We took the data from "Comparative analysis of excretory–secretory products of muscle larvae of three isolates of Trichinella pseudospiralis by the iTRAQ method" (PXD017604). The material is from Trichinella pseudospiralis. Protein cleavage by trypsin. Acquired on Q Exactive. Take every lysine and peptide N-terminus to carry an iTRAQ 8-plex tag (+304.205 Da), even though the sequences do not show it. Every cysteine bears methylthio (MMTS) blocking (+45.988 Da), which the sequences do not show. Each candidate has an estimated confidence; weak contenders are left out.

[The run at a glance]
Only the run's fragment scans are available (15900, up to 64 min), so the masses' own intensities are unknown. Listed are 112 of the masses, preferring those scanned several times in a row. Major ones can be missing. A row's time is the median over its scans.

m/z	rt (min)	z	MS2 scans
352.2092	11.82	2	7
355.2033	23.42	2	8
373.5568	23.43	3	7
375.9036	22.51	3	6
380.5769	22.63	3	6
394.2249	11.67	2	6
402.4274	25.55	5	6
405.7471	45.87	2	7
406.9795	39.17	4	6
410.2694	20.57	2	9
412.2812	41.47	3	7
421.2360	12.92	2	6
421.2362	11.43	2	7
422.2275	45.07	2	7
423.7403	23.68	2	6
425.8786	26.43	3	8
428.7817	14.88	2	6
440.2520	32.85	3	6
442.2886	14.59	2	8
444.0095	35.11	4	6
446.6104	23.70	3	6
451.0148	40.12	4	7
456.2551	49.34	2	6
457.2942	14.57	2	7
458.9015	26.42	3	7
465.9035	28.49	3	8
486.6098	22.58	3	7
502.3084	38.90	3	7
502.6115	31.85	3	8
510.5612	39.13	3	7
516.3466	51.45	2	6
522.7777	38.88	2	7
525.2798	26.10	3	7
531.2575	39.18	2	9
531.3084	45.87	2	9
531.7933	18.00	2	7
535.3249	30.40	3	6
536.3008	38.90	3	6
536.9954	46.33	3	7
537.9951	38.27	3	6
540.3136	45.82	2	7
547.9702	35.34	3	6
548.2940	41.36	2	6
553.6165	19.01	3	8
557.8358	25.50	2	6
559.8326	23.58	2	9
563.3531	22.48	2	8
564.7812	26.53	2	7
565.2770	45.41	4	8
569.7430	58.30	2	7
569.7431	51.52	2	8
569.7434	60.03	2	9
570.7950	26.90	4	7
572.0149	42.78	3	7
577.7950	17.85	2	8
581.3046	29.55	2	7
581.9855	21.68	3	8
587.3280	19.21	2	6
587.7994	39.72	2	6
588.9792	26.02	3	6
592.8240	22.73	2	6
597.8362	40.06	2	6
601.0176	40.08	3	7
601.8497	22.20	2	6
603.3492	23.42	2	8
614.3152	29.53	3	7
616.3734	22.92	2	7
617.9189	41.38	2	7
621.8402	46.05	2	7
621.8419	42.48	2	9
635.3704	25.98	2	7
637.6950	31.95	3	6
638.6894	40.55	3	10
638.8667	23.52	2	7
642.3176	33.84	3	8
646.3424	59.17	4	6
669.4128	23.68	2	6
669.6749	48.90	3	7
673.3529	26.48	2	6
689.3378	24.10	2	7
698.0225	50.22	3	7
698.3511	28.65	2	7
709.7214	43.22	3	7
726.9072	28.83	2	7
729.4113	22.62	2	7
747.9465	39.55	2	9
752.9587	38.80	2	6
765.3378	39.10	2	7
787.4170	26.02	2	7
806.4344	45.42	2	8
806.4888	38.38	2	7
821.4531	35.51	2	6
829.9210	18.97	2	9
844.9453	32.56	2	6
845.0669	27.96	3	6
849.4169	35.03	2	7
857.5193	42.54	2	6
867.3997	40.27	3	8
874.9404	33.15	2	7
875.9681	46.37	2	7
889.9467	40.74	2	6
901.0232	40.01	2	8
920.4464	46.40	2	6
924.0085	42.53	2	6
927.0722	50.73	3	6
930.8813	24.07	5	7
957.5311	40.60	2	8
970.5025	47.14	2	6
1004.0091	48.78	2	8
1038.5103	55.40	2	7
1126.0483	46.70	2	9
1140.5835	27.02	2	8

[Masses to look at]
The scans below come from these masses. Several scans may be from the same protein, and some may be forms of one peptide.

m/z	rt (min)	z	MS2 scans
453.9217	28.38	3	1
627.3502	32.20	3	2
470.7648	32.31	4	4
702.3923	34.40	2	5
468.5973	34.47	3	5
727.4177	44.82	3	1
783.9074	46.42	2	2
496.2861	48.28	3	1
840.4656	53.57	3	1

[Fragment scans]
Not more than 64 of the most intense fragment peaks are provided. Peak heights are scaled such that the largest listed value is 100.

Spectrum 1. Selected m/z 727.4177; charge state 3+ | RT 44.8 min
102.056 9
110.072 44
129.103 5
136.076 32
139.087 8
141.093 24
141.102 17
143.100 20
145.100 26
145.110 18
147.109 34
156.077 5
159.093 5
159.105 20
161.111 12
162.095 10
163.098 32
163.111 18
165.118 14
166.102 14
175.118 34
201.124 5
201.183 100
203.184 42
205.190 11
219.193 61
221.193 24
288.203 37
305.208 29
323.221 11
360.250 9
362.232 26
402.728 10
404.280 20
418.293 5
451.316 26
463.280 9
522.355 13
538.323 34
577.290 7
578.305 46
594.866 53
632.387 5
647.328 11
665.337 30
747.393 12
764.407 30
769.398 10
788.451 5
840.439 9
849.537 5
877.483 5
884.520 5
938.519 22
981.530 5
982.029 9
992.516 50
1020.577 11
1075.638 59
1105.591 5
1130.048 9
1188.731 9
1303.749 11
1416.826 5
Annotated peaks:
1075.638 y_6
594.866 y_7²⁺
992.516 b_7
578.305 b_3
288.203 y_2
538.323 y_6²⁺
175.118 y_1
764.407 b_5
665.337 b_4
362.232 b_1
938.519 b_12-NH3²⁺
747.393 b_5-NH3
1303.749 y_8
647.328 b_4-H2O
1188.731 y_7
463.280 b_2
102.056 immonium E
877.483 b_6
1416.826 y_9
1105.591 b_8
849.537 y_4
Ranked matches:
#1 GTN[Deamidated]SVLDIPEKEIR (firm)
Protein: Uncharacterized protein (T4D_12978, A0A0V1FM51)

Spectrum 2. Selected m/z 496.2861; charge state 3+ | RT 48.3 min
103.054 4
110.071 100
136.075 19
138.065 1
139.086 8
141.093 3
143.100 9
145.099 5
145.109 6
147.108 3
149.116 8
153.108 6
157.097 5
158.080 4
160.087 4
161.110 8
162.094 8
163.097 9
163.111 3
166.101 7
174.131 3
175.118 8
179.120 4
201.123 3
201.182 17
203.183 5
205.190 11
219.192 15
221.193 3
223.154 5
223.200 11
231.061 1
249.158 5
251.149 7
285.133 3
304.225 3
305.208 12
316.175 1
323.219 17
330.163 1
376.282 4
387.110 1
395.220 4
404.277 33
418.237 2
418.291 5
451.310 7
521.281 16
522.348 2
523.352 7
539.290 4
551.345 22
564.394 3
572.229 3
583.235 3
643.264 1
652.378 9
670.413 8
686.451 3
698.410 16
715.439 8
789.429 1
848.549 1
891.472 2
Annotated peaks: nothing assigned
Ranked matches: no peptide assigned

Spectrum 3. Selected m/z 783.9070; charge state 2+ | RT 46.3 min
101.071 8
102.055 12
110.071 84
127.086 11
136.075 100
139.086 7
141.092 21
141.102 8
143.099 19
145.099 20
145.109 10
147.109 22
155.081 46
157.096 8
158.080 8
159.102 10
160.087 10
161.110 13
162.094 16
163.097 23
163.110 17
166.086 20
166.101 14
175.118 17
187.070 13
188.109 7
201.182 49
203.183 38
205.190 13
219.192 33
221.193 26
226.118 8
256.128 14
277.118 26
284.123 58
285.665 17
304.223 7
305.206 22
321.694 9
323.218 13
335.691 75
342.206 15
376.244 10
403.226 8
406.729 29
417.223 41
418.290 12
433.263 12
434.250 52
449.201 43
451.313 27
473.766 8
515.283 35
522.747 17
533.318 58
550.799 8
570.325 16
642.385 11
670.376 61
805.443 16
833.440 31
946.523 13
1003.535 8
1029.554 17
Annotated peaks:
136.075 immonium Y
110.071 immonium H
670.376 b_3
284.123 int PGE
533.318 b_2
434.250 b_1
449.201 y_4
515.283 b_6-H2O²⁺
833.440 b_4
277.118 y_2-H2O
166.086 y_1
1029.554 b_6-H2O
805.443 a_4
946.523 b_5
102.055 immonium E
642.385 a_3
473.766 b_5²⁺
550.799 b_7-H2O²⁺
226.118 int APG
Ranked matches:
#1 EVHYITAPGEF (firm)
Protein: Uncharacterized protein (T4D_12978, A0A0V1FM51)

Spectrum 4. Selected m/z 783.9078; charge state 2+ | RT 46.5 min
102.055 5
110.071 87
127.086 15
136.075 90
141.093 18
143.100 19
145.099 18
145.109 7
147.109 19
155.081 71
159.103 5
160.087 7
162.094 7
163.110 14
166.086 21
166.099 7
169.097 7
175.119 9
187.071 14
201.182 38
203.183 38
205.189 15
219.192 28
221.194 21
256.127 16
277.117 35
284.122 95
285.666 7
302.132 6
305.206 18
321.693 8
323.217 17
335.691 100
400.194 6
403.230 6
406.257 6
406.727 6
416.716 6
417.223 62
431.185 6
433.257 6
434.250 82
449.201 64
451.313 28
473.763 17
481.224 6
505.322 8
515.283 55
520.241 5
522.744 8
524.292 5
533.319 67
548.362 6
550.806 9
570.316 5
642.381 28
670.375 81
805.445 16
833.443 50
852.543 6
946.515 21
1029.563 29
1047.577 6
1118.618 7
Same precursor as scan 3 and at about the same time. Recurring here: scan 3's b_1, b_2, b_3, b_4, b_5, b_5²⁺, y_1 and y_4.
Annotated peaks:
284.122 int PGE
136.075 immonium Y
110.071 immonium H
434.250 b_1
670.375 b_3
155.081 int PG
533.319 b_2
449.201 y_4
515.283 b_6-H2O²⁺
833.443 b_4
277.117 y_2-H2O
1029.563 b_6-H2O
642.381 a_3
166.086 y_1
946.515 b_5
473.763 b_5²⁺
805.445 a_4
127.086 int PG-CO
187.071 int GE
550.806 b_7-H2O²⁺
505.322 a_2
169.097 int AP
1118.618 b_7
406.257 a_1
431.185 y_4-H2O
400.194 int VHY
1047.577 b_6
102.055 immonium E
520.241 y_5
524.292 b_6²⁺
Ranked matches:
#1 EVHYITAPGEF (firm)
Protein: Uncharacterized protein (T4D_12978, A0A0V1FM51)

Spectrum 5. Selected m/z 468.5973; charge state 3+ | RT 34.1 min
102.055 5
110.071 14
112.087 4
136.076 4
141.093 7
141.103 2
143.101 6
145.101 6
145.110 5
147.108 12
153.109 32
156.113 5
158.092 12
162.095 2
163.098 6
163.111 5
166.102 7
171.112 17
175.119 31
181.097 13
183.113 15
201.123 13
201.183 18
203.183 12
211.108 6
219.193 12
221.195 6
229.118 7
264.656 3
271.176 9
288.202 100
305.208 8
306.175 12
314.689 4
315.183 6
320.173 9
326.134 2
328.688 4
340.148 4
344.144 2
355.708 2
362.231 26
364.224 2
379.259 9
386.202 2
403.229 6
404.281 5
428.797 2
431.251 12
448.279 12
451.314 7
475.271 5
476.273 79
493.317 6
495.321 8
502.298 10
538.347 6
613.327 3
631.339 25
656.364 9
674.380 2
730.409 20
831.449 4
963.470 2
Annotated peaks:
288.202 y_2
476.273 b_2
175.119 y_1
362.231 b_1
631.339 y_5
730.409 y_6
183.113 int TV-H2O
201.123 int TV
448.279 a_2
158.092 y_1-NH3
502.298 y_4
271.176 y_2-NH3
656.364 b_4-H2O
229.118 int VE
211.108 int VE-H2O
403.229 y_3
102.055 immonium E
112.087 immonium R-NH3
831.449 y_7
613.327 y_5-H2O
674.380 b_4
386.202 y_3-NH3
326.134 int EVD-H2O
344.144 int EVD
Ranked matches:
#1 GNPTVEVDLR (firm)
Protein: Enolase (enol-1, A0A0V1F7F2)

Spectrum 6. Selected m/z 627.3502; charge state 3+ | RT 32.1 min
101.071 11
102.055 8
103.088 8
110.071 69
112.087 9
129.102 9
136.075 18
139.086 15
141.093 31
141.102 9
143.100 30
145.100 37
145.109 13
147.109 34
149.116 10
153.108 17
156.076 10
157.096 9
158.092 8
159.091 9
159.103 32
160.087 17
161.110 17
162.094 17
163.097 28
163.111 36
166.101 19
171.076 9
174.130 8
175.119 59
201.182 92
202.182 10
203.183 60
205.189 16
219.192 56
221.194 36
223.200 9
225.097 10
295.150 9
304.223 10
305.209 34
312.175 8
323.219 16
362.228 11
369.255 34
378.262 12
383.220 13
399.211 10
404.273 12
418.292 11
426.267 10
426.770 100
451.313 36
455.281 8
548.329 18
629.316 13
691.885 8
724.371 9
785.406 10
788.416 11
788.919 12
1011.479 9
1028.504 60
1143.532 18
Annotated peaks:
426.770 b_2²⁺
110.071 immonium H
1028.504 y_9
175.119 y_1
305.209 tag ion
369.255 b_1²⁺
548.329 b_4²⁺
1143.532 y_10
629.316 y_5
785.406 y_7
399.211 y_3
112.087 immonium R-NH3
295.150 y_2-NH3
1011.479 y_9-NH3
159.091 immonium W
455.281 b_3²⁺
312.175 y_2
158.092 y_1-NH3
691.885 b_7²⁺
Ranked matches:
#1 KN[Deamidated]GWGVMVSHR (firm)
Protein: Enolase (enol-1, A0A0V1F7F2)

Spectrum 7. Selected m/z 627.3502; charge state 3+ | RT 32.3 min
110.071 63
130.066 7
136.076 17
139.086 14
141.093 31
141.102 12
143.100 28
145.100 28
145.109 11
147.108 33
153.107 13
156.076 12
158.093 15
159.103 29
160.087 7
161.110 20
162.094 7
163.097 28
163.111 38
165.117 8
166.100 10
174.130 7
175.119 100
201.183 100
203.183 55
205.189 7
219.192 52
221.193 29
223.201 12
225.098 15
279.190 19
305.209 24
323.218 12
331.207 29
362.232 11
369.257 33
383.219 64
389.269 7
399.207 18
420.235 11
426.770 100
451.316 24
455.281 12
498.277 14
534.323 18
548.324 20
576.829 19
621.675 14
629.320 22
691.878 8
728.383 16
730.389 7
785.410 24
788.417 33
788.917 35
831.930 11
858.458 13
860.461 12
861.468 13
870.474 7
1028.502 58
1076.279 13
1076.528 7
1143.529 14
The same precursor as scan 6 and at about the same time. Recurring here: scan 6's b_4²⁺, b_7²⁺, y_1, y_3, y_5, y_7, y_9 and y_10.
Annotated peaks:
426.770 b_2²⁺
175.119 y_1
110.071 immonium H
1028.502 y_9
369.257 b_1²⁺
785.410 y_7
305.209 tag ion
629.320 y_5
548.324 b_4²⁺
576.829 b_5²⁺
399.207 y_3
728.383 y_6
158.093 y_1-NH3
498.277 y_4
1143.529 y_10
621.675 precursor-NH3³⁺
455.281 b_3²⁺
691.878 b_7²⁺
Ranked matches:
#1 KN[Deamidated]GWGVMVSHR (firm)
Protein: Enolase (enol-1, A0A0V1F7F2)

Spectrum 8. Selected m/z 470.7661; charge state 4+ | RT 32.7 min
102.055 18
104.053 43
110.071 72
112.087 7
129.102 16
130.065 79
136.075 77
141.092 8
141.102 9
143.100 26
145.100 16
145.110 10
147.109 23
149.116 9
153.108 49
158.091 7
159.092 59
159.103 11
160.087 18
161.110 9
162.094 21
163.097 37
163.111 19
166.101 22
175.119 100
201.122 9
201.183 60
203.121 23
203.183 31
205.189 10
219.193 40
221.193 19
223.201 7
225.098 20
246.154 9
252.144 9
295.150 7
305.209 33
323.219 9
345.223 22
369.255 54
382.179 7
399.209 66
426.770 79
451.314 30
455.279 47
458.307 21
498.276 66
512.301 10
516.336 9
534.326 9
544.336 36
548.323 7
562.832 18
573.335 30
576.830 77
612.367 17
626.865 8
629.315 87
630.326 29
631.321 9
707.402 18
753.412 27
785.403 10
Same neutral mass as scan 6, in a different charge state. The peaks in common include that scan's b_1²⁺, b_2²⁺, b_3²⁺, b_4²⁺, y_1, y_3, y_5 and y_7.
Annotated peaks:
175.119 y_1
629.315 y_5
426.770 b_2²⁺
576.830 b_5²⁺
110.071 immonium H
399.209 y_3
498.276 y_4
159.092 immonium W
369.255 b_1²⁺
455.279 b_3²⁺
104.053 immonium M
305.209 tag ion
225.098 int SH
785.403 y_7
548.323 b_4²⁺
295.150 y_2-NH3
112.087 immonium R-NH3
158.091 y_1-NH3
382.179 y_3-NH3
Ranked matches:
#1 KN[Deamidated]GWGVMVSHR (firm)
Protein: Enolase (enol-1, A0A0V1F7F2)

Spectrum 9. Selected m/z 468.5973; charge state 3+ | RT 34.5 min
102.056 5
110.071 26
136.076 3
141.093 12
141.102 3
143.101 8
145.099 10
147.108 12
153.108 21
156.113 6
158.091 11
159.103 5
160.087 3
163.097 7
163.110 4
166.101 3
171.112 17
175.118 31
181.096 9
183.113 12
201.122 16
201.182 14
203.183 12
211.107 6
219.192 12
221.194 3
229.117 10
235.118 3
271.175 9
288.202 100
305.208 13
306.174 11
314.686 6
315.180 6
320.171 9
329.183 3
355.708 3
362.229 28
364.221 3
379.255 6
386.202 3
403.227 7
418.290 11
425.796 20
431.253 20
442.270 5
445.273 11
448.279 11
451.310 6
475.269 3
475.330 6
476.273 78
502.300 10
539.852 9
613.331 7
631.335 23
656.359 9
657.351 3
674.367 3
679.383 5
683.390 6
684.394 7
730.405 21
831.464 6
The same precursor as scan 5 and at about the same time. Recurring here: scan 5's b_4, y_1, y_2, y_3, y_4, y_5, y_6 and y_7.
Annotated peaks:
288.202 y_2
476.273 b_2
175.118 y_1
362.229 b_1
631.335 y_5
730.405 y_6
201.122 int TV
183.113 int TV-H2O
158.091 y_1-NH3
448.279 a_2
229.117 int VE
502.300 y_4
656.359 b_4-H2O
271.175 y_2-NH3
403.227 y_3
613.331 y_5-H2O
211.107 int VE-H2O
831.464 y_7
102.056 immonium E
657.351 b_4-NH3
386.202 y_3-NH3
674.367 b_4
Ranked matches:
#1 GNPTVEVDLR (firm)
Protein: Enolase (enol-1, A0A0V1F7F2)

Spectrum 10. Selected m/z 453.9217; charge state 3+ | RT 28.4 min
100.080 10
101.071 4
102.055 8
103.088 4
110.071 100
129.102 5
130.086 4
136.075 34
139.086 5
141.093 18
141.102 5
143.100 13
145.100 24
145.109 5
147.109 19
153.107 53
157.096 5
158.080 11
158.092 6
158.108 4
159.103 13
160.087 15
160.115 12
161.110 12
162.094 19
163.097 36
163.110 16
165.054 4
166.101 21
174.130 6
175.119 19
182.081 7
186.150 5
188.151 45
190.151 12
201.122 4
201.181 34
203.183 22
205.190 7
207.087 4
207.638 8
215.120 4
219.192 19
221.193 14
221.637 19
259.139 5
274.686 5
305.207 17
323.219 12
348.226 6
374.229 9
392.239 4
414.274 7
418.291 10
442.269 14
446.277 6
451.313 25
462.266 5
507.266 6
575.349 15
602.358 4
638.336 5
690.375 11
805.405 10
Annotated peaks:
110.071 immonium H
175.119 y_1
221.637 b_1²⁺
575.349 y_5
442.269 b_1
690.375 y_6
805.405 y_7
414.274 a_1
158.092 y_1-NH3
259.139 y_2-NH3
462.266 y_4
Ranked matches:
#1 HLN[Deamidated]DLSVTR (good)
Protein: N-glycosylase/DNA lyase (alpha-Spec, A0A0V1EC72)

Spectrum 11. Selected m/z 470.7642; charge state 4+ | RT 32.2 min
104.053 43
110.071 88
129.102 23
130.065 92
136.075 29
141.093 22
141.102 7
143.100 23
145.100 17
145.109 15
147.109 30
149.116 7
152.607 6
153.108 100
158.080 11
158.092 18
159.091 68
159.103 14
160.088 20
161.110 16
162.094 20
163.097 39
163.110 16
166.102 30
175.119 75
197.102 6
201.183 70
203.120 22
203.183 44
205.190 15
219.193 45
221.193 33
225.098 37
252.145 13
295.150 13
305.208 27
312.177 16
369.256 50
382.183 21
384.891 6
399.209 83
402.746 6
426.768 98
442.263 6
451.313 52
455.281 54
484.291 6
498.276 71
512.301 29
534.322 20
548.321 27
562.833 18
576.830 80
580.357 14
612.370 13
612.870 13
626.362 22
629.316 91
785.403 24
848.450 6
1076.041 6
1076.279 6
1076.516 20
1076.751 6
The same neutral mass as scan 6, in a different charge state and at about the same time. Shared peaks include scan 6's b_2²⁺, b_3²⁺, b_4²⁺, y_1, y_2, y_3, y_5 and y_7.
Annotated peaks:
426.768 b_2²⁺
629.316 y_5
110.071 immonium H
399.209 y_3
576.830 b_5²⁺
175.119 y_1
498.276 y_4
159.091 immonium W
455.281 b_3²⁺
369.256 b_1²⁺
104.053 immonium M
225.098 int SH
305.208 tag ion
548.321 b_4²⁺
785.403 y_7
626.362 b_6²⁺
382.183 y_3-NH3
158.092 y_1-NH3
312.177 y_2
295.150 y_2-NH3
197.102 int SH-CO
Ranked matches:
#1 KN[Deamidated]GWGVMVSHR (firm)
Protein: Enolase (enol-1, A0A0V1F7F2)

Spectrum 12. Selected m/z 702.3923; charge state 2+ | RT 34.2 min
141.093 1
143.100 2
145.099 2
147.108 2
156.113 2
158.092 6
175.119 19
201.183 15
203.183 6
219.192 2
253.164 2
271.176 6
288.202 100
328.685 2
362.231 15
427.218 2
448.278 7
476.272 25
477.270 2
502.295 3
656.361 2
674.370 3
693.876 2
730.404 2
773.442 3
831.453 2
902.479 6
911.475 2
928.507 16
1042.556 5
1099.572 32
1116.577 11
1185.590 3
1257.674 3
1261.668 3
The same neutral mass as scan 5, in a different charge state and at about the same time. Recurring here: that scan's b_1, b_2, b_4, y_1, y_2, y_4, y_6 and y_7.
Annotated peaks:
288.202 y_2
476.272 b_2
175.119 y_1
928.507 y_8
362.231 b_1
1116.577 b_8
448.278 a_2
271.176 y_2-NH3
158.092 y_1-NH3
902.479 b_6
1042.556 y_9
502.295 y_4
674.370 b_4
773.442 b_5
693.876 precursor-NH3²⁺
427.218 int PTVE
656.361 b_4-H2O
831.453 y_7
730.404 y_6
911.475 y_8-NH3
Ranked matches:
#1 GNPTVEVDLR (firm)
Protein: Enolase (enol-1, A0A0V1F7F2)

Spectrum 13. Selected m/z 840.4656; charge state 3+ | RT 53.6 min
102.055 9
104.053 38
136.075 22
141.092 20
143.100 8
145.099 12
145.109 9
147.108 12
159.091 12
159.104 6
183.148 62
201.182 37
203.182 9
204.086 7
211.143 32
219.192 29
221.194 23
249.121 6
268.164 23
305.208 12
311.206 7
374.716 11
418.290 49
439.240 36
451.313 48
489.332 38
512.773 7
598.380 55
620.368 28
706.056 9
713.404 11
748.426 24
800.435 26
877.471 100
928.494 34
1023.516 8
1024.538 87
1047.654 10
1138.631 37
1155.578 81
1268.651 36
Annotated peaks:
877.471 b_5
1024.538 b_6
1155.578 b_7
183.148 int LP-CO
598.380 y_2
418.290 b_1
451.313 y_1
104.053 immonium M
489.332 b_2
1138.631 y_8
1268.651 b_8
928.494 y_6
211.143 int LP
620.368 b_3
800.435 y_4
748.426 b_4
268.164 int PIG
305.208 tag ion
713.404 y_3
102.055 immonium E
512.773 y_7-NH3²⁺
Ranked matches:
#1 LAMQEFMLLPIGASN[Deamidated]FK (firm)
Protein: Enolase (enol-1, A0A0V1F7F2)

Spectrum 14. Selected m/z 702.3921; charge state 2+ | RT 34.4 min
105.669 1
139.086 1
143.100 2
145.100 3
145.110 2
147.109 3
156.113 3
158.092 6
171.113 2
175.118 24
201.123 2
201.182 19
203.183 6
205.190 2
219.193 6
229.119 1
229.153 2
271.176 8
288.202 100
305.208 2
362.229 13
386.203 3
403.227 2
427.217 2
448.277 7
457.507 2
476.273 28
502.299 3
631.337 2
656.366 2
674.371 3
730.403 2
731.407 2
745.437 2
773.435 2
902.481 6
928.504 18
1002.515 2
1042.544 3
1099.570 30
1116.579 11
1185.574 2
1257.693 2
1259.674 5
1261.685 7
The same precursor as scan 12 and at about the same time. Shared peaks include scan 12's b_6, b_8, y_1, y_2, y_4, y_6, y_8 and y_9.
Annotated peaks:
288.202 y_2
476.273 b_2
175.118 y_1
928.504 y_8
362.229 b_1
1116.579 b_8
271.176 y_2-NH3
448.277 a_2
158.092 y_1-NH3
902.481 b_6
386.203 y_3-NH3
502.299 y_4
674.371 b_4
1042.544 y_9
773.435 b_5
427.217 int PTVE
403.227 y_3
631.337 y_5
656.366 b_4-H2O
305.208 tag ion
730.403 y_6
201.123 int TV
229.119 int VE
Ranked matches:
#1 GNPTVEVDLR (firm)
Protein: Enolase (enol-1, A0A0V1F7F2)

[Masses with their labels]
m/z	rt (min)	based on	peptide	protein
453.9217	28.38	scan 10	HLN[Deamidated]DLSVTR	alpha-Spec
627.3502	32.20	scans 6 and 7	KN[Deamidated]GWGVMVSHR	enol-1
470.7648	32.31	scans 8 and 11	KN[Deamidated]GWGVMVSHR	enol-1
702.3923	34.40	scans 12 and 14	GNPTVEVDLR	enol-1
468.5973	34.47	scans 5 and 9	GNPTVEVDLR	enol-1
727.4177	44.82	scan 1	GTN[Deamidated]SVLDIPEKEIR	Uncharacterized protein (A0A0V1FM51)
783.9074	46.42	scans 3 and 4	EVHYITAPGEF	Uncharacterized protein (A0A0V1FM51)
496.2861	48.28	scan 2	unknown	-
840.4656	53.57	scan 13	LAMQEFMLLPIGASN[Deamidated]FK	enol-1

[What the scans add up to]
- Scans 1, 3 and 4: 2 peptides of Uncharacterized protein (T4D_12978, A0A0V1FM51). These scans cover residues 103-116 and 124-134 of its 509 residues.
- Scans 5, 6, 7, 8, 9, 11, 12, 13 and 14: 3 peptides of Enolase (enol-1, A0A0V1F7F2). These scans cover residues 38-47, 185-201 and 387-397 of its 459 residues.